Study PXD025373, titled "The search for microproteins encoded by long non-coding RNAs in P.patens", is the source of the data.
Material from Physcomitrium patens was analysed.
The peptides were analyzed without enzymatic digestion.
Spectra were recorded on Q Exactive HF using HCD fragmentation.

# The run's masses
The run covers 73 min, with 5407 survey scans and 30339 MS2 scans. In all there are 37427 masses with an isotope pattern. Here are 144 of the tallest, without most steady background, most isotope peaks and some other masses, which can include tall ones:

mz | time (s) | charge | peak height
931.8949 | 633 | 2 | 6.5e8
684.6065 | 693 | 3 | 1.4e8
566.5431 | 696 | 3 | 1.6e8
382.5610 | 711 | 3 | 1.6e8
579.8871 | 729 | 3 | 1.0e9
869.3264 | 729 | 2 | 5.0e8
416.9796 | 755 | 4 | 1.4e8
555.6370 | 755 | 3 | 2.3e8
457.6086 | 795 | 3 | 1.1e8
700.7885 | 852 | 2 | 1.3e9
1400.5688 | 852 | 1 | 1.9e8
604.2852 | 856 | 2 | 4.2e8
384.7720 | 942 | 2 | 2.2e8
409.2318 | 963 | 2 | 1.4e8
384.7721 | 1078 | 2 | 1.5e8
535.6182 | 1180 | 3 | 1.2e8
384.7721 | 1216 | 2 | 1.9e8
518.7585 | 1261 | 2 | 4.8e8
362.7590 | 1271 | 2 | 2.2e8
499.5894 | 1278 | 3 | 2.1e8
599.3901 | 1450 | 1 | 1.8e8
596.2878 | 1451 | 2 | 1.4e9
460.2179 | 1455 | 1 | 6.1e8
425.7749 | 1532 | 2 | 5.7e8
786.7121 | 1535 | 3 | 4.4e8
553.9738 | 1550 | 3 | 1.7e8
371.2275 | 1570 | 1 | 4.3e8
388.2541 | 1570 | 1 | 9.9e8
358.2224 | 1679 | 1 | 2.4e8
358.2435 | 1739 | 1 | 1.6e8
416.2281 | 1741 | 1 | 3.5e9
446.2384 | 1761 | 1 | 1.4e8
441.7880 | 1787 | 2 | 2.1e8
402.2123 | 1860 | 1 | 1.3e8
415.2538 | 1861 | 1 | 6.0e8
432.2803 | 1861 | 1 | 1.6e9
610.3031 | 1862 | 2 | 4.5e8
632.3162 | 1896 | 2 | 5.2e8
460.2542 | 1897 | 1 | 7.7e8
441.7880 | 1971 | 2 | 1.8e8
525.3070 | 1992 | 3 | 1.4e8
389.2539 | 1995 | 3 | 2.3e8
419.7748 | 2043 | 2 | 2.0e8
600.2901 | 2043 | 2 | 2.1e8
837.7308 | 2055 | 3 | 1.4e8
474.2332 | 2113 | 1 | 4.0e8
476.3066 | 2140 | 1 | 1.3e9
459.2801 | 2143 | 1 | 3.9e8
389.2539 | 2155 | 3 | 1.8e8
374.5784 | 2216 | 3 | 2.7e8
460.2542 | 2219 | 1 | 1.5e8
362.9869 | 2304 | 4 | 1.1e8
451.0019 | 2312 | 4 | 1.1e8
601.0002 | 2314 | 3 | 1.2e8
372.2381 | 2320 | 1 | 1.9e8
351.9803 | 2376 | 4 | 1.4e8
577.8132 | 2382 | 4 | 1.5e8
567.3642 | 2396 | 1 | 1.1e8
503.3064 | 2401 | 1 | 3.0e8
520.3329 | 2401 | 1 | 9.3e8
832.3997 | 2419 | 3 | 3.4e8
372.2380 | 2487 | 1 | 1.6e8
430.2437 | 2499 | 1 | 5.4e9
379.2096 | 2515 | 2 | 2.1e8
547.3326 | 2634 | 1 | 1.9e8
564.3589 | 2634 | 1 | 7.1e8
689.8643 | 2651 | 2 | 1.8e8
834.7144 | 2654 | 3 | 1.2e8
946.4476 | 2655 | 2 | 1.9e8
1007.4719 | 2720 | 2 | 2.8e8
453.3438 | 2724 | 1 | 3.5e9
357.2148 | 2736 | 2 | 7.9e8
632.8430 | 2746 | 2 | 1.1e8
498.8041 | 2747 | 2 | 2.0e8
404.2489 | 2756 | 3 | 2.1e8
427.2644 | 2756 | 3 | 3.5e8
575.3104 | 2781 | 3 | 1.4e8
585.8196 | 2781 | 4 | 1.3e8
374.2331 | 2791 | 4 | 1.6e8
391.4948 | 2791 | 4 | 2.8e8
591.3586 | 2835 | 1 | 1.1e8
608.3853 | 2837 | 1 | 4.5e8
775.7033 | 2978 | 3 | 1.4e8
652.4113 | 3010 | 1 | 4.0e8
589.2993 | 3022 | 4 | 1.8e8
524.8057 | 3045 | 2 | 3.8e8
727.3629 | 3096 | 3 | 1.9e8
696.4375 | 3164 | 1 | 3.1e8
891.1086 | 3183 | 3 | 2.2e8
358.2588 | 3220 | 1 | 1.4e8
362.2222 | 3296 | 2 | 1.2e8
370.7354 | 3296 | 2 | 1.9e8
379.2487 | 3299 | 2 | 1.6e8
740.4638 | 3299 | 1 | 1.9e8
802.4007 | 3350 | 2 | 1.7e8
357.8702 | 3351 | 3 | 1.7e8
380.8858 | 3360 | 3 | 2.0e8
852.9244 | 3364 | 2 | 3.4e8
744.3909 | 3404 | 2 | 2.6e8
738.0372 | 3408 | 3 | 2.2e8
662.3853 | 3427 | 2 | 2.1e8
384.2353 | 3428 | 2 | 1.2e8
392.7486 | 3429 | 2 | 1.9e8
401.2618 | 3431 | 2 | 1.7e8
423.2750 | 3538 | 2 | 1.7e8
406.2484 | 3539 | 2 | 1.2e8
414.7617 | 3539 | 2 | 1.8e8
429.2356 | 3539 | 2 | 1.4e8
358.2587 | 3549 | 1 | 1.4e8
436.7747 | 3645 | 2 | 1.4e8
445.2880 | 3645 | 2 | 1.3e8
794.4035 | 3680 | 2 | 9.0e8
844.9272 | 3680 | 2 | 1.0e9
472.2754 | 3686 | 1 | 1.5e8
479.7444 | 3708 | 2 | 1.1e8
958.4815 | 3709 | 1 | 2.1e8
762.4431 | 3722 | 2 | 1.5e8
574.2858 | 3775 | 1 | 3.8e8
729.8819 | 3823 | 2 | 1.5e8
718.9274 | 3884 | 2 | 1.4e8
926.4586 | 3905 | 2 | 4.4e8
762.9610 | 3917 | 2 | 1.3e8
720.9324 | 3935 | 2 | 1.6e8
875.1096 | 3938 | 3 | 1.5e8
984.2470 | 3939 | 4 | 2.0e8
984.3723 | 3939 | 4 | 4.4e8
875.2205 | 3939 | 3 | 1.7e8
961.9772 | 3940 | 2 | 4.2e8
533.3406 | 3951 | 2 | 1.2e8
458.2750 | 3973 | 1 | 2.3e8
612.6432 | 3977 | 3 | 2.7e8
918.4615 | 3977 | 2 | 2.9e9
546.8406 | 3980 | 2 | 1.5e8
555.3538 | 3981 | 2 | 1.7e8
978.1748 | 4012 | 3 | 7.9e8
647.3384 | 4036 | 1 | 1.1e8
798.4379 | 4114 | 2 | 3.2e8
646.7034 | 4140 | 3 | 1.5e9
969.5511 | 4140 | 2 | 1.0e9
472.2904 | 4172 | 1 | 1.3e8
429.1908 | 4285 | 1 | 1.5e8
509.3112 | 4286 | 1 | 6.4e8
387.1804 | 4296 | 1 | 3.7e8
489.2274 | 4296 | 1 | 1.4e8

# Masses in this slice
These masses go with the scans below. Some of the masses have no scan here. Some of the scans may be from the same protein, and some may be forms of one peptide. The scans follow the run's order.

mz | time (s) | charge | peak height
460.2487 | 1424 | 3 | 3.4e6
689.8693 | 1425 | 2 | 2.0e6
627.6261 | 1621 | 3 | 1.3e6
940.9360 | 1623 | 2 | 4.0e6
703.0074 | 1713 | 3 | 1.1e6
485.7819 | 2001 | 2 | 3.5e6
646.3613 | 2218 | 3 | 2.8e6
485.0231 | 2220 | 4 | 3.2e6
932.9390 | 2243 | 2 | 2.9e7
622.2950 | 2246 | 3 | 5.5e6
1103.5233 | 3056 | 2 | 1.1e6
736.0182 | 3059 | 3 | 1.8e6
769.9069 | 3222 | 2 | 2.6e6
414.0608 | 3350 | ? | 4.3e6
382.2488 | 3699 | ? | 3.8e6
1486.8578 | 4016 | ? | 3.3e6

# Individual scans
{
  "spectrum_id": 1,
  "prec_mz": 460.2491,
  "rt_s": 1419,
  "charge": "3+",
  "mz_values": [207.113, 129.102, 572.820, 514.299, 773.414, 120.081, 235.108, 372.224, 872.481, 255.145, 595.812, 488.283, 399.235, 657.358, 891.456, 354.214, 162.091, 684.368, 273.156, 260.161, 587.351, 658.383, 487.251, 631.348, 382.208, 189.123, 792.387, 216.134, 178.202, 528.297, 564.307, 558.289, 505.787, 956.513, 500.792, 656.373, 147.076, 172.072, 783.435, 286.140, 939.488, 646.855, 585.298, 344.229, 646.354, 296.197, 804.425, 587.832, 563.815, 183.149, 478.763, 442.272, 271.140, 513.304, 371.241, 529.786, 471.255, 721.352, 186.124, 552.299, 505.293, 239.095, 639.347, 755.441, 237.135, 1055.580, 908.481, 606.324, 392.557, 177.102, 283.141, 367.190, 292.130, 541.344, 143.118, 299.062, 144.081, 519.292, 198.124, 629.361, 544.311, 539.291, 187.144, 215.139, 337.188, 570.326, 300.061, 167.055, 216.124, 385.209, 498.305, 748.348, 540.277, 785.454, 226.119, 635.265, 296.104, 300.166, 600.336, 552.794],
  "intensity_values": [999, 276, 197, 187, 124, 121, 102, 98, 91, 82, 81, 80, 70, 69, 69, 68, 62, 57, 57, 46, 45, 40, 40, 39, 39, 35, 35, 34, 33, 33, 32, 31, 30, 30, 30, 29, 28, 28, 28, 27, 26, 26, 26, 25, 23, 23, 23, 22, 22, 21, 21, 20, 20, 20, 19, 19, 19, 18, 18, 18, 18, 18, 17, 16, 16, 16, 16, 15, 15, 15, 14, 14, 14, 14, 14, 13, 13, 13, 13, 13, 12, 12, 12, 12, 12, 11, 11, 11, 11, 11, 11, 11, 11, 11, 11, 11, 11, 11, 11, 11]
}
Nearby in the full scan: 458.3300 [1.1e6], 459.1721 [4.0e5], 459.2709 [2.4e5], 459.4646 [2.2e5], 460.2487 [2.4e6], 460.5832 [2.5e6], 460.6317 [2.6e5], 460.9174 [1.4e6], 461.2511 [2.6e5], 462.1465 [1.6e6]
Fragment matches: y(2) +VA = 189.12, y(5) +KGN = 488.28, y(6) +V = 587.35, y(7) +A = 658.38, y(8) +D = 773.41, y(9) +V = 872.48, y(10)++ +K = 500.79, y(11)++ +S = 544.31, y(12)++ +G = 572.82, y(13)++ +F = 646.35, b(2) +SF = 235.11, b(3) +G = 292.13, b(6) +SKV = 606.32, b(7) +D = 721.35, b(8) +A = 792.39, b(9) +V = 891.46, b(12)++ +KGN = 595.81, y(3)-NH3 = 286.14, y(5)-NH3 = 471.26, y(6)-NH3 = 570.33, y(12)-H2O++ = 563.82, y(12)-NH3++ = 564.31, b(11)-H2O++ = 529.79, a(2) = 207.11, GN internal = 172.07, KG internal = 186.12, SK-H2O internal = 198.12, SK internal = 216.13, GSK-H2O internal = 255.15, GNV internal = 271.14, GSK internal = 273.16, KGN internal = 300.17, GSKV internal = 372.22, VDAV internal = 385.21, VKGN internal = 399.24, imm(F) = 120.08, y(13)++ 13C = 646.86
Suggested sequence: SFGSKVDAVKGNVA (99%)
From: Uncharacterized protein (LOC112291085, A9RXR2)

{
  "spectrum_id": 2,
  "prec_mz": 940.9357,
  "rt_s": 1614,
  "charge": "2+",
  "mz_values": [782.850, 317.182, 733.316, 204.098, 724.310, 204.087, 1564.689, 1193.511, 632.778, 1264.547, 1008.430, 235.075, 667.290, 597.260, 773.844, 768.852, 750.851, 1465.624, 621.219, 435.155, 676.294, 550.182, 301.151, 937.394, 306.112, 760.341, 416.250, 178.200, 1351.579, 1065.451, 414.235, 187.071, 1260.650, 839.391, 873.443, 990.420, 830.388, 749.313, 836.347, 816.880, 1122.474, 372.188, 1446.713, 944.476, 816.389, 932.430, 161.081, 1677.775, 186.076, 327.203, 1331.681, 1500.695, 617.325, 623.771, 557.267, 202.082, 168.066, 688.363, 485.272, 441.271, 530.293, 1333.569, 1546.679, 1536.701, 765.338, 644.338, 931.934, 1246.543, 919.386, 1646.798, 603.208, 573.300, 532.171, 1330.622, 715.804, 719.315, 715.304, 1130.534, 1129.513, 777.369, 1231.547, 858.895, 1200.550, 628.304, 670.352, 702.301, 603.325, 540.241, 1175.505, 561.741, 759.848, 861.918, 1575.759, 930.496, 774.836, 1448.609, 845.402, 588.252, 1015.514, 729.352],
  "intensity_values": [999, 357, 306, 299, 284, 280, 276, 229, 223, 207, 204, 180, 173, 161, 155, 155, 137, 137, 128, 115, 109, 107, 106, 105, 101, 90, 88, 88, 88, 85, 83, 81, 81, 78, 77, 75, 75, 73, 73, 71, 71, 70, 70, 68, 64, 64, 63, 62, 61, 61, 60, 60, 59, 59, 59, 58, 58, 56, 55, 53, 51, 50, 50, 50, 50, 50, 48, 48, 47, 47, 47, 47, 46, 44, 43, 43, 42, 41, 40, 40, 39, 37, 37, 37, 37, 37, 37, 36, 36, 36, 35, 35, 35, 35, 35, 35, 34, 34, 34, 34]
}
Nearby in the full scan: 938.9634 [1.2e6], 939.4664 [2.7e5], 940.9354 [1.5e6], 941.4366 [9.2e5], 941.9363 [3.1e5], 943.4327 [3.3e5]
Fragment matches: y(2) +GQ = 204.10, y(3) +L = 317.18, y(4) +V = 416.25, y(5) +N = 530.29, y(6) +S = 617.33, y(7) +A = 688.36, y(10) +GGA = 873.44, y(11) +A = 944.48, y(14) +KST = 1260.65, y(15) +A = 1331.68, y(16) +D = 1446.71, y(17) +E = 1575.76, y(18) +A = 1646.80, b(2) +SM(ox) = 235.08, b(3) +A = 306.11, b(4) +E = 435.16, b(5) +D = 550.18, b(6) +A = 621.22, b(7) +K = 749.31, b(8) +S = 836.35, b(9) +T = 937.39, b(10) +A = 1008.43, b(11) +G = 1065.45, b(12) +G = 1122.47, b(12)++ = 561.74, b(13) +A = 1193.51, b(13)++ = 597.26, b(14) +A = 1264.55, b(14)++ = 632.78, b(15) +S = 1351.58, b(15)++ = 676.29, b(16) +N = 1465.62, b(16)++ = 733.32, b(17) +V = 1564.69, b(17)++ = 782.85, b(18) +L = 1677.78, b(18)++ = 839.39, y(2)-NH3 = 187.07, y(7)-H2O = 670.35, b(5)-H2O = 532.17, b(6)-H2O = 603.21, b(9)-H2O = 919.39, b(10)-H2O = 990.42, b(13)-CH4SO = 1129.51, b(13)-H2O = 1175.51, b(13)-H2O++ = 588.25, b(14)-CH4SO = 1200.55, b(14)-H2O = 1246.54, b(14)-H2O++ = 623.77, b(15)-H2O = 1333.57, b(15)-H2O++ = 667.29, b(16)-NH3 = 1448.61, b(16)-H2O++ = 724.31, b(17)-CH4SO = 1500.70, b(17)-H2O = 1546.68, b(17)-H2O++ = 773.84, b(18)-H2O++ = 830.39, b(19)-H2O++ = 858.90, a(17) = 1536.70, precursor-H2O++ = 931.93, precursor-NH3++ = 932.43, SN internal = 202.08, SNV internal = 301.15, NVL internal = 327.20, ASNV internal = 372.19, SNVL internal = 414.24
Suggested sequence: SM(ox)AEDAKSTAGGAASNVLGQ (99%)
From: Uncharacterized protein (LOC112291085, A9RXR2)

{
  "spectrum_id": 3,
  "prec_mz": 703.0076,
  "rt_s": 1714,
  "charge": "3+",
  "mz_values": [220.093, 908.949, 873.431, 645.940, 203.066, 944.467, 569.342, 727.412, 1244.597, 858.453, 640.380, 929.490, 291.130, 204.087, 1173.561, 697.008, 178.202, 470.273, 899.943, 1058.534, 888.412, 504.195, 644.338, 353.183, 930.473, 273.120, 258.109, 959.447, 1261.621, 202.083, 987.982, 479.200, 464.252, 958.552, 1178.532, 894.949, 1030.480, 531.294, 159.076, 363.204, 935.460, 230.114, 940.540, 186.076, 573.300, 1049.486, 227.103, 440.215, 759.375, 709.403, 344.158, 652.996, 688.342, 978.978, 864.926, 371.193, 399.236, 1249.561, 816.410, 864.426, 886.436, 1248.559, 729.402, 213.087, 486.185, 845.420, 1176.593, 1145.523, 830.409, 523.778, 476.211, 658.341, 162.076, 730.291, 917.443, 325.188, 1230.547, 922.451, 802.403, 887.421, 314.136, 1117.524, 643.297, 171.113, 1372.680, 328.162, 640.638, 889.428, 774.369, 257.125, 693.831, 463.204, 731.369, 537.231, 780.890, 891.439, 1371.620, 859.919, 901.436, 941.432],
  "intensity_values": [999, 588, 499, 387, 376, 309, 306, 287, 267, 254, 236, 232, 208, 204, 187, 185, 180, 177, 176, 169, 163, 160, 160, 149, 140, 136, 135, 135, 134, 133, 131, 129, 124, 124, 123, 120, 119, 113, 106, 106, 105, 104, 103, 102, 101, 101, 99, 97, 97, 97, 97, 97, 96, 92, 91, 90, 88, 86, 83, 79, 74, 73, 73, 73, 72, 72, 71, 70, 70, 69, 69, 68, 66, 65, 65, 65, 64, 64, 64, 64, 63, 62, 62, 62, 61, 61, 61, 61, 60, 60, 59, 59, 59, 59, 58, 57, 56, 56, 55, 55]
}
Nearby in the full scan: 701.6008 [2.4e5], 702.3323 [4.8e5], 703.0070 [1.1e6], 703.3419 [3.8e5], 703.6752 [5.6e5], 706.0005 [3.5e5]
Fragment matches: y(2) +SN = 220.09, y(3) +A = 291.13, y(6) +GGA = 476.21, y(12) = 1049.49, y(13) +E = 1178.53, y(14) +A = 1249.56, b(2) +AV = 171.11, b(5) +KGN = 470.27, b(6) +V = 569.34, b(7) +A = 640.38, b(8) +S = 727.41, b(9) +M = 858.45, b(10) +A = 929.49, b(11) +E = 1058.53, b(12) +D = 1173.56, b(13) +A = 1244.60, b(14) +K = 1372.68, b(16)++ +ST = 780.89, b(17)++ +A = 816.41, b(19)++ +GG = 873.43, b(20)++ +A = 908.95, b(21)++ +A = 944.47, b(22)++ +S = 987.98, y(2)-H2O = 202.08, y(2)-NH3 = 203.07, y(3)-H2O = 273.12, y(4)-H2O = 344.16, y(10)-H2O = 845.42, y(11)-NH3 = 917.44, b(8)-H2O = 709.40, b(19)-H2O++ = 864.43, b(20)-H2O++ = 899.94, b(21)-H2O++ = 935.46, b(22)-H2O++ = 978.98, precursor-H2O+++ = 697.01, AS internal = 159.08, TAG internal = 230.11, AGGA internal = 257.13, VKGN internal = 399.24, b(19)-H2O++ 13C = 864.93
Suggested sequence: AVKGNVASMAEDAKSTAGGAASN (99%)
From: Uncharacterized protein (LOC112291085, A9RXR2)

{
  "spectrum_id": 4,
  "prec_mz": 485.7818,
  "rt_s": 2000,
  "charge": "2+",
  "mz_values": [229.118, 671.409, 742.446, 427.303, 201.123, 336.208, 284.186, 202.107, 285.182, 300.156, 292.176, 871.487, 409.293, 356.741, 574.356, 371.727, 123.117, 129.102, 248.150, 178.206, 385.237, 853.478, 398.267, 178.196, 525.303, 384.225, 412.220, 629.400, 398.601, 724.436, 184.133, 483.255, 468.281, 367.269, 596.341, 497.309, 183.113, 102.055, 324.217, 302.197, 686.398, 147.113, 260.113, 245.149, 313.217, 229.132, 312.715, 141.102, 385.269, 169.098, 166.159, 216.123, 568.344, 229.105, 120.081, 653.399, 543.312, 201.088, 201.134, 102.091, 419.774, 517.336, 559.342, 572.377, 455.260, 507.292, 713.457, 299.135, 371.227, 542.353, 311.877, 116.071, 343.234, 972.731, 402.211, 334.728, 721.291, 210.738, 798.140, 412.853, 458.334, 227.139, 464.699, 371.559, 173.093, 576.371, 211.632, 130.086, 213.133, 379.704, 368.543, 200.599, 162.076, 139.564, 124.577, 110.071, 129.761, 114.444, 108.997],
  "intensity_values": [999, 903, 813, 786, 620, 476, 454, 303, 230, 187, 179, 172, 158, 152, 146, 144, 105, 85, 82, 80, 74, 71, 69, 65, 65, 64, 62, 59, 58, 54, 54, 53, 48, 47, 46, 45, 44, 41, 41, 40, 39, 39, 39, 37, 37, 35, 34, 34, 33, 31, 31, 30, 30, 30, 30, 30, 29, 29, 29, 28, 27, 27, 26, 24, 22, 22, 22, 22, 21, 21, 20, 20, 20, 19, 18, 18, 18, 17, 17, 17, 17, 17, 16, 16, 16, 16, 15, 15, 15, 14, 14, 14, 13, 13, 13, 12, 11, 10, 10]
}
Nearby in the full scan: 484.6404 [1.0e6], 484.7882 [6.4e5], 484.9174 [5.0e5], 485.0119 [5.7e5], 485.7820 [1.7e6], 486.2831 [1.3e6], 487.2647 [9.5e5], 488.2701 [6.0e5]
Fragment matches: y(1) +K = 147.11, y(5) = 517.34, y(6) +G = 574.36, y(7) +P = 671.41, y(7)++ = 336.21, y(8) +A = 742.45, y(8)++ = 371.73, y(9) +E = 871.49, b(2) +VE = 229.12, b(3) +A = 300.16, y(1)-H2O = 129.10, y(1)-NH3 = 130.09, y(7)-H2O = 653.40, y(8)-H2O = 724.44, y(9)-H2O = 853.48, a(2) = 201.12, AP-CO internal = 141.10, AP internal = 169.10, EA-CO internal = 173.09, EA internal = 201.09, PGSG internal = 299.14, SGLL internal = 371.23, PGSGL internal = 412.22, PGSGLL internal = 525.30, imm(E) = 102.06
Suggested sequence: VEAPGSGLLK (98%)
From: Uncharacterized protein (LOC112291085, A9RXR2)

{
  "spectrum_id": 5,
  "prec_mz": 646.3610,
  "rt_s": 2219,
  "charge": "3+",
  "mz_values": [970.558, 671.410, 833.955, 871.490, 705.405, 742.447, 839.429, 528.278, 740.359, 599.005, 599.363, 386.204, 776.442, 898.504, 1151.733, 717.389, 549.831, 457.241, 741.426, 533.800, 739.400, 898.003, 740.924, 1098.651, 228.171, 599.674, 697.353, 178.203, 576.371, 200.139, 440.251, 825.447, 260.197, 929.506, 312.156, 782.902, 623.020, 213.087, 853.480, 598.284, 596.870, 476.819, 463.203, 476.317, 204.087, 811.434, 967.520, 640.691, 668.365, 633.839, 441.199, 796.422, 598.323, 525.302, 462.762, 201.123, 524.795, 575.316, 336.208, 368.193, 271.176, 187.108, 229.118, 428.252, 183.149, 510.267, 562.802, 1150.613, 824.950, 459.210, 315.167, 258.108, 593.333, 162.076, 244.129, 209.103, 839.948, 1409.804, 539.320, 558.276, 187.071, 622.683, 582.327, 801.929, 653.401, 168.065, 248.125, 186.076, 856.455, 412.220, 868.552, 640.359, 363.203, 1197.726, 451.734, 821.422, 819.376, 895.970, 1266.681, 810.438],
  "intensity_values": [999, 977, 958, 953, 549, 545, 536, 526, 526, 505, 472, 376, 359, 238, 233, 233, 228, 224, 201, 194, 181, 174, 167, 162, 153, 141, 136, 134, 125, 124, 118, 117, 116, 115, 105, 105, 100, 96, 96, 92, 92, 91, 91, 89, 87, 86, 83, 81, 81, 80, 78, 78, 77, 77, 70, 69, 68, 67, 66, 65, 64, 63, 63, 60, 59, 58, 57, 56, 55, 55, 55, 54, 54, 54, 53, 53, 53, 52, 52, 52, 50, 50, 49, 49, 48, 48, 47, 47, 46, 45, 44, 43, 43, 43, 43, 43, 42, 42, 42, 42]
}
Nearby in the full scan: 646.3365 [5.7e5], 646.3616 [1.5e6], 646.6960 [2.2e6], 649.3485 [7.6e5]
Compared with scan 4, this peptide measures about 966.51 Da heavier. Recurring here: that scan's y(7), y(7)++, y(8) and y(9). Shifted by that mass: scan 4's b(3) to 1266.68 (b(13) here).
Fragment matches: y(2) +LK = 260.20, y(7) = 671.41, y(7)++ = 336.21, y(8) +A = 742.45, y(9) +E = 871.49, y(10) +V = 970.56, y(11) +K = 1098.65, y(11)++ = 549.83, y(12) +V = 1197.73, y(12)++ = 599.36, y(14) +PD = 1409.80, y(14)++ = 705.41, y(15)++ +A = 740.92, y(16)++ +A = 776.44, y(17)++ +D = 833.96, y(18)++ +K = 898.00, y(18)+++ = 599.01, y(19)+++ +A = 622.68, b(3) +AAK = 271.18, b(4) +D = 386.20, b(5) +A = 457.24, b(6) +A = 528.28, b(8) +PD = 740.36, b(9) +V = 839.43, b(10) +K = 967.52, b(11)++ +V = 533.80, b(12)++ +E = 598.32, b(13) +A = 1266.68, b(13)++ = 633.84, b(17)++ = 782.90, y(7)-H2O = 653.40, y(9)-H2O = 853.48, y(17)-H2O++ = 824.95, y(17)-NH3++ = 825.45, b(4)-H2O = 368.19, b(6)-H2O = 510.27, b(9)-H2O = 821.42, b(11)-H2O++ = 524.80, a(9) = 811.43, precursor-H2O+++ = 640.36, precursor-NH3+++ = 640.69, DA internal = 187.07, AK internal = 200.14, VE-CO internal = 201.12, PD internal = 213.09, VK internal = 228.17, VE internal = 229.12, KD internal = 244.13, DAA internal = 258.11, PDV internal = 312.16, AKD internal = 315.17, PGSGL internal = 412.22, KVEA internal = 428.25, PDVK internal = 440.25, PGSGLL internal = 525.30, PDVKV internal = 539.32, PDVKVE internal = 668.37, y(19)+++ 13C = 623.02, y(15)++ 13C = 741.43, y(18)++ 13C = 898.50
Suggested sequence: AAKDAAPDVKVEAPGSGLLK (99%)
From: Uncharacterized protein (LOC112291085, A9RXR2)

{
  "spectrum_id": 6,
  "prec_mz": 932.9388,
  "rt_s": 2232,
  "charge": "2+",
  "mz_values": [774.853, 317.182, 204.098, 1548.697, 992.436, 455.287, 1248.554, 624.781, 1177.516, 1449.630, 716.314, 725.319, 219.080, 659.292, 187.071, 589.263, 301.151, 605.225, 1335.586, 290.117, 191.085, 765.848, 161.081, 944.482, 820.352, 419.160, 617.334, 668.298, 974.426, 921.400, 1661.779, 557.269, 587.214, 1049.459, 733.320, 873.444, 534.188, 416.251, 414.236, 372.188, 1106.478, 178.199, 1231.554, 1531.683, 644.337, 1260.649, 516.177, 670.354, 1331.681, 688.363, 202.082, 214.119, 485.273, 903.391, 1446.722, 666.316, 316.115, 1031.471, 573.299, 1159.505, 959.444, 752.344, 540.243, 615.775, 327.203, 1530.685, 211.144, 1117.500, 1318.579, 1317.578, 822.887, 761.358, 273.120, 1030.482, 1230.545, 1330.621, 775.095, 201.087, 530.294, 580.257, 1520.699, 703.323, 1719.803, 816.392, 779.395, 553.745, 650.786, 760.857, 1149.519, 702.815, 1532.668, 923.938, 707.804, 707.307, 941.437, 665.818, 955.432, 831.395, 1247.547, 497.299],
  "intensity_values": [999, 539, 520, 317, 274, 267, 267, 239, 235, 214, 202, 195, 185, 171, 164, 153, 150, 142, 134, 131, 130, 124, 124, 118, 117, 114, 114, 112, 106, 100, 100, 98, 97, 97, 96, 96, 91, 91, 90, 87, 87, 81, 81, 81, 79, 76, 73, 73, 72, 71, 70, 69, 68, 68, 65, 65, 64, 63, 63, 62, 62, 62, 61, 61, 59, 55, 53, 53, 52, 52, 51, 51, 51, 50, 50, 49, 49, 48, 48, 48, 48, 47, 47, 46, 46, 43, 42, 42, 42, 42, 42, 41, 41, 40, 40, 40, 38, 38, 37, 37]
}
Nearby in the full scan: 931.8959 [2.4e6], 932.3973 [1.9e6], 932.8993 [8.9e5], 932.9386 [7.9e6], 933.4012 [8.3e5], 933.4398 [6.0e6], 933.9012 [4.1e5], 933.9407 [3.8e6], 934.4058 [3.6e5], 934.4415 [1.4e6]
Against scan 2, this peptide measures about 15.99 Da lighter. Recurring here: that scan's y(4), y(5), y(7), y(10), y(11), y(14), y(15) and y(16). Shifted by that mass: scan 2's b(2) to 219.08, b(3) to 290.12, b(4) to 419.16, b(5) to 534.19, b(6) to 605.23.
Fragment matches: y(2) +GQ = 204.10, y(3) +L = 317.18, y(4) +V = 416.25, y(5) +N = 530.29, y(7) +AS = 688.36, y(10) +GGA = 873.44, y(11) +A = 944.48, y(14) +KST = 1260.65, y(15) +A = 1331.68, y(16) +D = 1446.72, b(2) +SM = 219.08, b(3) +A = 290.12, b(4) +E = 419.16, b(5) +D = 534.19, b(6) +A = 605.23, b(7) +K = 733.32, b(8) +S = 820.35, b(9) +T = 921.40, b(10) +A = 992.44, b(11) +G = 1049.46, b(12) +G = 1106.48, b(12)++ = 553.75, b(13) +A = 1177.52, b(13)++ = 589.26, b(14) +A = 1248.55, b(14)++ = 624.78, b(15) +S = 1335.59, b(15)++ = 668.30, b(16) +N = 1449.63, b(16)++ = 725.32, b(17) +V = 1548.70, b(17)++ = 774.85, b(18) +L = 1661.78, b(18)++ = 831.40, y(2)-NH3 = 187.07, y(7)-H2O = 670.35, b(5)-H2O = 516.18, b(6)-H2O = 587.21, b(9)-H2O = 903.39, b(10)-H2O = 974.43, b(13)-H2O = 1159.51, b(13)-H2O++ = 580.26, b(14)-H2O = 1230.55, b(14)-H2O++ = 615.78, b(15)-H2O = 1317.58, b(15)-H2O++ = 659.29, b(16)-H2O++ = 716.31, b(17)-H2O = 1530.69, b(17)-NH3 = 1531.68, b(17)-H2O++ = 765.85, b(18)-NH3++ = 822.89, a(2) = 191.09, a(13) = 1149.52, a(17) = 1520.70, precursor-H2O++ = 923.94, AE internal = 201.09, SN internal = 202.08, NV internal = 214.12, ASN internal = 273.12, SNV internal = 301.15, AED internal = 316.12, NVL internal = 327.20, ASNV internal = 372.19, SNVL internal = 414.24, b(15)-H2O 13C = 1318.58
Suggested sequence: SMAEDAKSTAGGAASNVLGQ (99%)
From: Uncharacterized protein (LOC112291085, A9RXR2)

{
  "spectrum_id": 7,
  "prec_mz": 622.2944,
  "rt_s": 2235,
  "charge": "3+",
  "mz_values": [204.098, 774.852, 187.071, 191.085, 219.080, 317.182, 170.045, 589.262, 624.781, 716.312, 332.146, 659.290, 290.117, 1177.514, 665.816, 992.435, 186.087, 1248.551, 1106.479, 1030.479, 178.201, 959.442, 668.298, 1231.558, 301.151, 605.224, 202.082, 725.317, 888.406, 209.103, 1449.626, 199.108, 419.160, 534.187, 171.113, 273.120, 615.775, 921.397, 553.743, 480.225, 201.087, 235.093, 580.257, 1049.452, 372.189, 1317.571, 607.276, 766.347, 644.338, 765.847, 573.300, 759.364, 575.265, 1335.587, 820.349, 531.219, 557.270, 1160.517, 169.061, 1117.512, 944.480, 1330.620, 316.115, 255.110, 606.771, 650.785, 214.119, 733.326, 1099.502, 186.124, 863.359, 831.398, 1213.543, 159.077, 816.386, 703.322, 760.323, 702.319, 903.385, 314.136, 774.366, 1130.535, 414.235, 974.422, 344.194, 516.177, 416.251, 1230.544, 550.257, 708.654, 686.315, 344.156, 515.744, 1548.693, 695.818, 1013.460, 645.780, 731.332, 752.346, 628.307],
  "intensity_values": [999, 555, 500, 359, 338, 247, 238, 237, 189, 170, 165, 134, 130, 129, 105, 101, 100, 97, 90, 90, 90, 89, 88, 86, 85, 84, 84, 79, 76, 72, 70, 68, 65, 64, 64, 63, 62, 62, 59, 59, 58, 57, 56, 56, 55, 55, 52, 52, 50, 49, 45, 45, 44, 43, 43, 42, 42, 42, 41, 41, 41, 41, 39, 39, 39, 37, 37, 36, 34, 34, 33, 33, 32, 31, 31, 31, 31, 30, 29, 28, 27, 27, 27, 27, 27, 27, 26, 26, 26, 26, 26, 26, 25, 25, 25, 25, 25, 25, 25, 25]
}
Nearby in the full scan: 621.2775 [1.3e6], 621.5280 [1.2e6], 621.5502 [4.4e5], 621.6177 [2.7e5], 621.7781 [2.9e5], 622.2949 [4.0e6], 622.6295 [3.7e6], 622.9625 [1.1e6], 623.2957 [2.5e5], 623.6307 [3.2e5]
The same neutral mass as scan 6, at another charge and at about the same time. The peaks in common include scan 6's b(16)++, b(17), b(17)++, b(18)++, y(2), y(3), y(4) and y(11).
Fragment matches: y(2) +GQ = 204.10, y(3) +L = 317.18, y(4) +V = 416.25, y(11) = 944.48, b(2) +SM = 219.08, b(3) +A = 290.12, b(4) +E = 419.16, b(5) +D = 534.19, b(6) +A = 605.22, b(7) +K = 733.33, b(8) +S = 820.35, b(9) +T = 921.40, b(10) +A = 992.44, b(11) +G = 1049.45, b(12) +G = 1106.48, b(12)++ = 553.74, b(13) +A = 1177.51, b(13)++ = 589.26, b(14) +A = 1248.55, b(14)++ = 624.78, b(15) +S = 1335.59, b(15)++ = 668.30, b(16) +N = 1449.63, b(16)++ = 725.32, b(17) +V = 1548.69, b(17)++ = 774.85, b(18)++ +L = 831.40, y(2)-H2O = 186.09, y(2)-NH3 = 187.07, b(5)-H2O = 516.18, b(9)-H2O = 903.39, b(10)-H2O = 974.42, b(13)-H2O++ = 580.26, b(14)-H2O = 1230.54, b(14)-H2O++ = 615.78, b(15)-H2O = 1317.57, b(15)-H2O++ = 659.29, b(16)-H2O++ = 716.31, b(17)-H2O++ = 765.85, b(17)-NH3++ = 766.35, a(2) = 191.09, AS internal = 159.08, LG internal = 171.11, NV-CO internal = 186.12, AE internal = 201.09, SN internal = 202.08, NV internal = 214.12, ASN-H2O internal = 255.11, ASN internal = 273.12, SNV internal = 301.15, AED internal = 316.12, AASN internal = 344.16, ASNV internal = 372.19, SNVL internal = 414.24
Suggested sequence: SMAEDAKSTAGGAASNVLGQ (99%)
From: Uncharacterized protein (LOC112291085, A9RXR2)

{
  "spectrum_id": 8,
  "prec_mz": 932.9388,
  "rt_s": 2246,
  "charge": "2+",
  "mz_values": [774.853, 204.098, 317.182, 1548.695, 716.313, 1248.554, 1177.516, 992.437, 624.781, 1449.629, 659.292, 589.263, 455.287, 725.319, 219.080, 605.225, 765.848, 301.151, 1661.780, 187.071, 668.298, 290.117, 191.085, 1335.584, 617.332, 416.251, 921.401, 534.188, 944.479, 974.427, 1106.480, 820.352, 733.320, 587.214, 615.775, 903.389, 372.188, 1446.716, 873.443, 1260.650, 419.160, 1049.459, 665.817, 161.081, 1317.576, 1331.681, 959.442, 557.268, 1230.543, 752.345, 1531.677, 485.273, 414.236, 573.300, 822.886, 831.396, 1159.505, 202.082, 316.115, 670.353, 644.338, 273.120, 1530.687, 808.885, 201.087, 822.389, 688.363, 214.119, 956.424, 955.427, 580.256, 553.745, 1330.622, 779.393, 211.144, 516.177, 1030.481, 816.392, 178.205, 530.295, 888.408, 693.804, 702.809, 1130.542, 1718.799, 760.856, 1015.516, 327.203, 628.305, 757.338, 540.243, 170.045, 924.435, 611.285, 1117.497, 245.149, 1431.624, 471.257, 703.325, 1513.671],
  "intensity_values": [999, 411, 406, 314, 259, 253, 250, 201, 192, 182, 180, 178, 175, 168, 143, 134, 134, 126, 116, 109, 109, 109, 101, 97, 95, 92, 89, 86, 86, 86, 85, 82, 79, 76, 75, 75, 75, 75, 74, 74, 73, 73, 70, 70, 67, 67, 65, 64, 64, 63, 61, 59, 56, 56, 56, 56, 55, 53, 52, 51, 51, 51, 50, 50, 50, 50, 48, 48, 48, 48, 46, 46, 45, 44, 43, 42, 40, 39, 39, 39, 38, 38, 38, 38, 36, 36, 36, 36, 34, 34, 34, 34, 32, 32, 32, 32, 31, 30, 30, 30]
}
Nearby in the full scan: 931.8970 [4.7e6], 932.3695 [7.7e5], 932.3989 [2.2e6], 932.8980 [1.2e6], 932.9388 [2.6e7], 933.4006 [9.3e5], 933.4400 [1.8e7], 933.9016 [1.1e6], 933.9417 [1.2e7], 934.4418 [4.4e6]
Same precursor as scan 6 and at about the same time. Shared peaks include that scan's y(4), y(5), y(7), y(10), y(11), y(14), y(15) and y(16).
Fragment matches: y(2) +GQ = 204.10, y(3) +L = 317.18, y(4) +V = 416.25, y(5) +N = 530.30, y(6) +S = 617.33, y(7) +A = 688.36, y(10) +GGA = 873.44, y(11) +A = 944.48, y(14) +KST = 1260.65, y(15) +A = 1331.68, y(16) +D = 1446.72, b(2) +SM = 219.08, b(3) +A = 290.12, b(4) +E = 419.16, b(5) +D = 534.19, b(6) +A = 605.23, b(7) +K = 733.32, b(8) +S = 820.35, b(9) +T = 921.40, b(10) +A = 992.44, b(11) +G = 1049.46, b(12) +G = 1106.48, b(12)++ = 553.75, b(13) +A = 1177.52, b(13)++ = 589.26, b(14) +A = 1248.55, b(14)++ = 624.78, b(15) +S = 1335.58, b(15)++ = 668.30, b(16) +N = 1449.63, b(16)++ = 725.32, b(17) +V = 1548.70, b(17)++ = 774.85, b(18) +L = 1661.78, b(18)++ = 831.40, b(19) +G = 1718.80, y(2)-NH3 = 187.07, y(7)-H2O = 670.35, b(5)-H2O = 516.18, b(6)-H2O = 587.21, b(9)-H2O = 903.39, b(10)-H2O = 974.43, b(13)-H2O = 1159.51, b(13)-H2O++ = 580.26, b(14)-H2O = 1230.54, b(14)-H2O++ = 615.78, b(15)-H2O = 1317.58, b(15)-H2O++ = 659.29, b(16)-H2O = 1431.62, b(16)-H2O++ = 716.31, b(17)-H2O = 1530.69, b(17)-NH3 = 1531.68, b(17)-H2O++ = 765.85, b(18)-H2O++ = 822.39, b(18)-NH3++ = 822.89, a(2) = 191.09, precursor-NH3++ = 924.44, AE internal = 201.09, SN internal = 202.08, NV internal = 214.12, ASN internal = 273.12, SNV internal = 301.15, AED internal = 316.12, NVL internal = 327.20, ASNV internal = 372.19, SNVL internal = 414.24
Suggested sequence: SMAEDAKSTAGGAASNVLGQ (99%)
From: Uncharacterized protein (LOC112291085, A9RXR2)

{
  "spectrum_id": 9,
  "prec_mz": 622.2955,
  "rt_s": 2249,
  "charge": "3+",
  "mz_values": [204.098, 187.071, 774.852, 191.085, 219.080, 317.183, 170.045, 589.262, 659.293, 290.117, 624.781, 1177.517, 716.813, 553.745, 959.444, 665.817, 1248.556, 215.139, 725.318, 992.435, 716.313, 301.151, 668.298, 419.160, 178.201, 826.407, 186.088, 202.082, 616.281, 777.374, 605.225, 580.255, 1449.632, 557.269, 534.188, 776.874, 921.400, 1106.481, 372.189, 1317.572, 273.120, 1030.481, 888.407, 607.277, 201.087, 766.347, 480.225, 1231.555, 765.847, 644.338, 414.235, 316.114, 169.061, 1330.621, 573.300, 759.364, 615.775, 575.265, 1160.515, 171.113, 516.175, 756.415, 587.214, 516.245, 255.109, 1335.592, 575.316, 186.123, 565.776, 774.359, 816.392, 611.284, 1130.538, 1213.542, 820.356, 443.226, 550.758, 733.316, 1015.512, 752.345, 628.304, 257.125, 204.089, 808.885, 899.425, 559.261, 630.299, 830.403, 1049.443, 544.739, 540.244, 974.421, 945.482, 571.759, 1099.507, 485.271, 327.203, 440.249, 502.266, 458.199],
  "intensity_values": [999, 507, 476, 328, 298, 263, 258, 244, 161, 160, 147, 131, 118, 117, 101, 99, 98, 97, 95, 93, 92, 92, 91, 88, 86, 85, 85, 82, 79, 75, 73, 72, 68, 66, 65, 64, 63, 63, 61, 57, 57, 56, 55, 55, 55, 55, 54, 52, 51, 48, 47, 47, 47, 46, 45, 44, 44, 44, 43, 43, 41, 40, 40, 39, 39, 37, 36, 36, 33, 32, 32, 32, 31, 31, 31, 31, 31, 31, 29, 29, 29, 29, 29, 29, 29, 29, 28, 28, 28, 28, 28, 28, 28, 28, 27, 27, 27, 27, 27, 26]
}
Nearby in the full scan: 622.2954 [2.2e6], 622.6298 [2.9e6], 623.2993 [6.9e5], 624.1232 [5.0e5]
The same neutral mass as scan 6, in a different charge state and at about the same time. The peaks in common include scan 6's b(14)++, b(15), b(15)++, b(16), b(16)++, b(17)++, y(2) and y(3).
Fragment matches: y(2) +GQ = 204.10, y(3) +L = 317.18, b(2) +SM = 219.08, b(3) +A = 290.12, b(4) +E = 419.16, b(5) +D = 534.19, b(6) +A = 605.23, b(7) +K = 733.32, b(8) +S = 820.36, b(9) +T = 921.40, b(10) +A = 992.44, b(12) +GG = 1106.48, b(12)++ = 553.75, b(13) +A = 1177.52, b(13)++ = 589.26, b(14) +A = 1248.56, b(14)++ = 624.78, b(15) +S = 1335.59, b(15)++ = 668.30, b(16) +N = 1449.63, b(16)++ = 725.32, b(17)++ +V = 774.85, y(2)-H2O = 186.09, y(2)-NH3 = 187.07, b(5)-H2O = 516.18, b(6)-H2O = 587.21, b(10)-H2O = 974.42, b(12)-H2O++ = 544.74, b(13)-H2O++ = 580.26, b(14)-H2O++ = 615.78, b(15)-H2O = 1317.57, b(15)-H2O++ = 659.29, b(16)-H2O++ = 716.31, b(17)-H2O++ = 765.85, a(2) = 191.09, LG internal = 171.11, AE internal = 201.09, SN internal = 202.08, ASN-H2O internal = 255.11, AGGA internal = 257.13, ASN internal = 273.12, SNV internal = 301.15, AED internal = 316.11, NVL internal = 327.20, ASNV internal = 372.19, SNVL internal = 414.24, b(16)-H2O++ 13C = 716.81, b(17)-H2O++ 13C = 766.35
Suggested sequence: SMAEDAKSTAGGAASNVLGQ (99%)
From: Uncharacterized protein (LOC112291085, A9RXR2)

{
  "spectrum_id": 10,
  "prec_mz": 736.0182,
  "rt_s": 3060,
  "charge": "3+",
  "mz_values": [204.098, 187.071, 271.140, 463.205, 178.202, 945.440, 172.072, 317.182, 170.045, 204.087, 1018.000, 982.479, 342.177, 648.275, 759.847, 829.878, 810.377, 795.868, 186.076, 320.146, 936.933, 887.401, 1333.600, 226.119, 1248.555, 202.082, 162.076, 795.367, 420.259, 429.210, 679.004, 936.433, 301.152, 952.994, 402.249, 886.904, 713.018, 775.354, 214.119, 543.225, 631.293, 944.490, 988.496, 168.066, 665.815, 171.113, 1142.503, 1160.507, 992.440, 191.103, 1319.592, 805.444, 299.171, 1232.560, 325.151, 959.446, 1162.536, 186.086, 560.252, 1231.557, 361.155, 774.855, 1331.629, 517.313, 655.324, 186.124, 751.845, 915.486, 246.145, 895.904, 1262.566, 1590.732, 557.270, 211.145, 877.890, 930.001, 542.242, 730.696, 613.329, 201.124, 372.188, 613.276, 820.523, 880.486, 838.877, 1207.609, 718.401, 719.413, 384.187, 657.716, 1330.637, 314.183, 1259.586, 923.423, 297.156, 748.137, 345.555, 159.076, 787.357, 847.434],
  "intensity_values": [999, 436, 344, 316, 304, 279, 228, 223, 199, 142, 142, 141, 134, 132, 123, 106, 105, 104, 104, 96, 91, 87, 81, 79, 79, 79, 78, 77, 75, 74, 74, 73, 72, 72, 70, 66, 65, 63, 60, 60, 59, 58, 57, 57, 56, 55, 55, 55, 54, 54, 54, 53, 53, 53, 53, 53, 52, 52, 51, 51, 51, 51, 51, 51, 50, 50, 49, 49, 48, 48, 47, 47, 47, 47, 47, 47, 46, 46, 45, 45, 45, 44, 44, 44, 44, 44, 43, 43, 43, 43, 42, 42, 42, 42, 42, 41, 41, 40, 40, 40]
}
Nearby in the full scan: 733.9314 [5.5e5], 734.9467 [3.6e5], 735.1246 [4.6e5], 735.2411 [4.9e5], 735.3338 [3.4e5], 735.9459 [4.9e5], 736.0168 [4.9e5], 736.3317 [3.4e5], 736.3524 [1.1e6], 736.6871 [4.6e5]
Compared with scan 9, this peptide measures about 341.17 Da heavier. Recurring here: that scan's y(2) and y(3). Shifted by that mass, divided by the ion's charge: that scan's b(2) to 560.25 (b(6) here), b(3) to 631.29 (b(7) here), b(9) to 1262.57 (b(13) here), b(10) to 1333.60 (b(14) here), b(13)++ to 759.85 (b(17)++ here).
Fragment matches: y(2) +GQ = 204.10, y(3) +L = 317.18, y(11) = 944.49, y(22)++ = 1018.00, b(2) +GN = 172.07, b(3) +V = 271.14, b(4) +A = 342.18, b(5) +S = 429.21, b(6) +M = 560.25, b(7) +A = 631.29, b(13) = 1262.57, b(14) +A = 1333.60, b(17)++ +GGA = 759.85, b(18)++ +A = 795.37, b(19)++ +S = 838.88, b(20)++ +N = 895.90, b(21)++ +V = 945.44, y(2)-H2O = 186.09, y(2)-NH3 = 187.07, y(3)-H2O = 299.17, y(21)-H2O++ = 959.45, b(4)-NH3 = 325.15, b(6)-H2O = 542.24, b(6)-NH3 = 543.23, b(7)-H2O = 613.28, b(19)-H2O++ = 829.88, b(20)-H2O++ = 886.90, b(21)-H2O++ = 936.43, b(21)-NH3++ = 936.93, a(4) = 314.18, AS internal = 159.08, VA internal = 171.11, NV-CO internal = 186.12, SN internal = 202.08, NV internal = 214.12, SNV internal = 301.15, ASMA internal = 361.16, NVAS internal = 372.19, b(18)++ 13C = 795.87, b(20)-H2O++ 13C = 887.40
Suggested sequence: GNVASMAEDAKSTAGGAASNVLGQ (99%)
From: Uncharacterized protein (LOC112291085, A9RXR2)

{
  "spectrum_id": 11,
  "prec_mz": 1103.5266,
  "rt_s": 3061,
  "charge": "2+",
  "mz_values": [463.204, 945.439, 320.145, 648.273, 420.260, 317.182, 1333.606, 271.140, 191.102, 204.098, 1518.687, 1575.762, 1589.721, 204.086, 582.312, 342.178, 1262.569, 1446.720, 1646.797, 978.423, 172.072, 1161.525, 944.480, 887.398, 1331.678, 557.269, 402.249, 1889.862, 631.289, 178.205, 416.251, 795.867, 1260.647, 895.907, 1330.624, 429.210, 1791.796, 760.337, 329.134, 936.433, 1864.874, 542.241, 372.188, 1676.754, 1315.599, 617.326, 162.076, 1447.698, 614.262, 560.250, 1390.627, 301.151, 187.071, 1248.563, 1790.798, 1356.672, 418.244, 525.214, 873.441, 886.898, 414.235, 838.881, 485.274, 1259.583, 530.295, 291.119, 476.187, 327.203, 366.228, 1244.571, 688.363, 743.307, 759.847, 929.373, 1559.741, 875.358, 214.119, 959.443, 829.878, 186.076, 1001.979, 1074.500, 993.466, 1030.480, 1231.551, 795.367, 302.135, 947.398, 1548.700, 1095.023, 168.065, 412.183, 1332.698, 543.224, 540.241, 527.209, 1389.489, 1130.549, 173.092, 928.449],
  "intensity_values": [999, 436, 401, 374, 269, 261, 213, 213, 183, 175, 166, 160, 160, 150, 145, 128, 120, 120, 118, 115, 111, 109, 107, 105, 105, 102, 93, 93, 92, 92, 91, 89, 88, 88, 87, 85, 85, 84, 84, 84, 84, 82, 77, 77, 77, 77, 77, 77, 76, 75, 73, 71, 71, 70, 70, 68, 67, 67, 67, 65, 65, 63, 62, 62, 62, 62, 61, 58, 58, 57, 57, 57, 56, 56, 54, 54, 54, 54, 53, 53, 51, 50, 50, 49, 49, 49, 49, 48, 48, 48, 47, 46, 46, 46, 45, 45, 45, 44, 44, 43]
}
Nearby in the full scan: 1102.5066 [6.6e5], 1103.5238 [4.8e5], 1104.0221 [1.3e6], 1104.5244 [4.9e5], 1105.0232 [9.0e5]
Same neutral mass as scan 10, at another charge and at about the same time. Shared peaks include scan 10's b(17)++, b(18)++, b(19)++, b(20)++, b(21)++, y(2), y(3) and y(11).
Fragment matches: y(2) +GQ = 204.10, y(3) +L = 317.18, y(4) +V = 416.25, y(5) +N = 530.30, y(6) +S = 617.33, y(7) +A = 688.36, y(10) +GGA = 873.44, y(11) +A = 944.48, y(14) +KST = 1260.65, y(16) +DA = 1446.72, y(17) +E = 1575.76, y(18) +A = 1646.80, y(20) +SM = 1864.87, b(2) +GN = 172.07, b(3) +V = 271.14, b(4) +A = 342.18, b(5) +S = 429.21, b(6) +M = 560.25, b(7) +A = 631.29, b(8) +E = 760.34, b(9) +D = 875.36, b(12) +AKS = 1161.53, b(13) +T = 1262.57, b(14) +A = 1333.61, b(15) +G = 1390.63, b(17) +GA = 1518.69, b(17)++ = 759.85, b(18) +A = 1589.72, b(18)++ = 795.37, b(19) +S = 1676.75, b(19)++ = 838.88, b(20) +N = 1790.80, b(20)++ = 895.91, b(21) +V = 1889.86, b(21)++ = 945.44, b(22)++ +L = 1001.98, b(23)++ +G = 1030.48, y(2)-NH3 = 187.07, b(5)-NH3 = 412.18, b(6)-H2O = 542.24, b(6)-NH3 = 543.22, b(7)-NH3 = 614.26, b(8)-NH3 = 743.31, b(10)-NH3 = 929.37, b(14)-H2O = 1315.60, b(19)-H2O++ = 829.88, b(20)-H2O++ = 886.90, b(20)-NH3++ = 887.40, b(21)-H2O++ = 936.43, b(22)-NH3++ = 993.47, TA internal = 173.09, NV internal = 214.12, SNV internal = 301.15, NVL internal = 327.20, NVAS internal = 372.19, SNVL internal = 414.24, b(18)++ 13C = 795.87, b(20) 13C = 1791.80
Suggested sequence: GNVASMAEDAKSTAGGAASNVLGQ (99%)
From: Uncharacterized protein (LOC112291085, A9RXR2)

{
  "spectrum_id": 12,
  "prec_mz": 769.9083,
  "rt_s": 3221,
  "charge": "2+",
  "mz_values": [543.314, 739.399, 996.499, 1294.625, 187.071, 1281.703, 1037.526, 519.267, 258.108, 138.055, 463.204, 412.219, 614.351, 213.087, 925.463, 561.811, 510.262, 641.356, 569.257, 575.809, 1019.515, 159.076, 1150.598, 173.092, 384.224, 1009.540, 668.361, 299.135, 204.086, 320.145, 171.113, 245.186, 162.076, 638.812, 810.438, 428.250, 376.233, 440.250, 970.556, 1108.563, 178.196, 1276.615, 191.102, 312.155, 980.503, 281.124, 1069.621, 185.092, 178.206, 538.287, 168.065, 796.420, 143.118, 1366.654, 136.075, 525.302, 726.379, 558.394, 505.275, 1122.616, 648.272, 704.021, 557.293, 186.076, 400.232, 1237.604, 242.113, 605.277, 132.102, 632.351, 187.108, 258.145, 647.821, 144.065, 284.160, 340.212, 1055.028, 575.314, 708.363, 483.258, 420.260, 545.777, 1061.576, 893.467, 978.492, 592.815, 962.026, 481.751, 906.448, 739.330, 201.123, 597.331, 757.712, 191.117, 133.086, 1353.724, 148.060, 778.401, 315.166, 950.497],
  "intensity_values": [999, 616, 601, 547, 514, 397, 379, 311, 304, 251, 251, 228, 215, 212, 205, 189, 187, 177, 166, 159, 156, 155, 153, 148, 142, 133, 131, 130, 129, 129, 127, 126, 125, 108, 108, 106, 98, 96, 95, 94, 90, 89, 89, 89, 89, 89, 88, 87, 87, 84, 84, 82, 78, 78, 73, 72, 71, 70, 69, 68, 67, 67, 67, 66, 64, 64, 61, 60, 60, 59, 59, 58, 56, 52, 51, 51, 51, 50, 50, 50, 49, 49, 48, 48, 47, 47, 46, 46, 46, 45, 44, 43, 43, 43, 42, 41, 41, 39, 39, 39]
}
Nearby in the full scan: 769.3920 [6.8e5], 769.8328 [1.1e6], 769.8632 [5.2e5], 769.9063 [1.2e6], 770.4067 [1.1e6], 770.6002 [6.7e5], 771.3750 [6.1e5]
Fragment matches: y(1) +L = 132.10, y(2) +L = 245.19, y(6) = 543.31, y(7) +A = 614.35, y(10) +KVE = 970.56, y(11) +V = 1069.62, y(13) +PD = 1281.70, y(13)++ = 641.36, b(2) +DA = 187.07, b(3) +A = 258.11, b(6) +PDV = 569.26, b(8) +KV = 796.42, b(9) +E = 925.46, b(10) +A = 996.50, b(13) +PGS = 1237.60, b(14) +G = 1294.63, b(14)++ = 647.82, y(5)-H2O = 428.25, y(6)-H2O = 525.30, y(13)-H2O++ = 632.35, y(14)-NH3++ = 668.36, b(10)-H2O = 978.49, b(14)-H2O = 1276.62, b(14)-H2O++ = 638.81, a(2) = 159.08, GL-CO internal = 143.12, GL internal = 171.11, PD-CO internal = 185.09, PD internal = 213.09, PGS internal = 242.11, SGL internal = 258.15, PGSG internal = 299.14, PDV internal = 312.16, GSGL internal = 315.17, PGSGL internal = 412.22, PDVK internal = 440.25
Suggested sequence: DAAPDVKVEAPGSGLL (99%)
From: Uncharacterized protein (LOC112291085, A9RXR2)

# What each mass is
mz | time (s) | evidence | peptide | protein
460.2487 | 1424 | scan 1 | SFGSKVDAVKGNVA | Uncharacterized protein (A9RXR2)
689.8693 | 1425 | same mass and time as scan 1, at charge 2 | SFGSKVDAVKGNVA | Uncharacterized protein (A9RXR2)
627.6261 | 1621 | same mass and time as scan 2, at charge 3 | SM(ox)AEDAKSTAGGAASNVLGQ | Uncharacterized protein (A9RXR2)
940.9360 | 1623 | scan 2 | SM(ox)AEDAKSTAGGAASNVLGQ | Uncharacterized protein (A9RXR2)
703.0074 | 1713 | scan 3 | AVKGNVASMAEDAKSTAGGAASN | Uncharacterized protein (A9RXR2)
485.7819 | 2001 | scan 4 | VEAPGSGLLK | Uncharacterized protein (A9RXR2)
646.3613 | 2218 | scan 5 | AAKDAAPDVKVEAPGSGLLK | Uncharacterized protein (A9RXR2)
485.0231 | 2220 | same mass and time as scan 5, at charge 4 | AAKDAAPDVKVEAPGSGLLK | Uncharacterized protein (A9RXR2)
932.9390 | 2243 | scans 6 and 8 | SMAEDAKSTAGGAASNVLGQ | Uncharacterized protein (A9RXR2)
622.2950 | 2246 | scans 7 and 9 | SMAEDAKSTAGGAASNVLGQ | Uncharacterized protein (A9RXR2)
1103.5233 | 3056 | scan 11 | GNVASMAEDAKSTAGGAASNVLGQ | Uncharacterized protein (A9RXR2)
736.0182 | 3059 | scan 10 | GNVASMAEDAKSTAGGAASNVLGQ | Uncharacterized protein (A9RXR2)
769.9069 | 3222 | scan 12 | DAAPDVKVEAPGSGLL | Uncharacterized protein (A9RXR2)
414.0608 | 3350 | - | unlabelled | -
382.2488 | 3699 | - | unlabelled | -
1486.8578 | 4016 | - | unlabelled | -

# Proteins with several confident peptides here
- Scans 1, 2, 3, 4, 5, 6, 7, 8, 9, 10, 11 and 12: 7 peptides of Uncharacterized protein (LOC112291085, A9RXR2). These scans cover residues 253-306 of its 306 residues.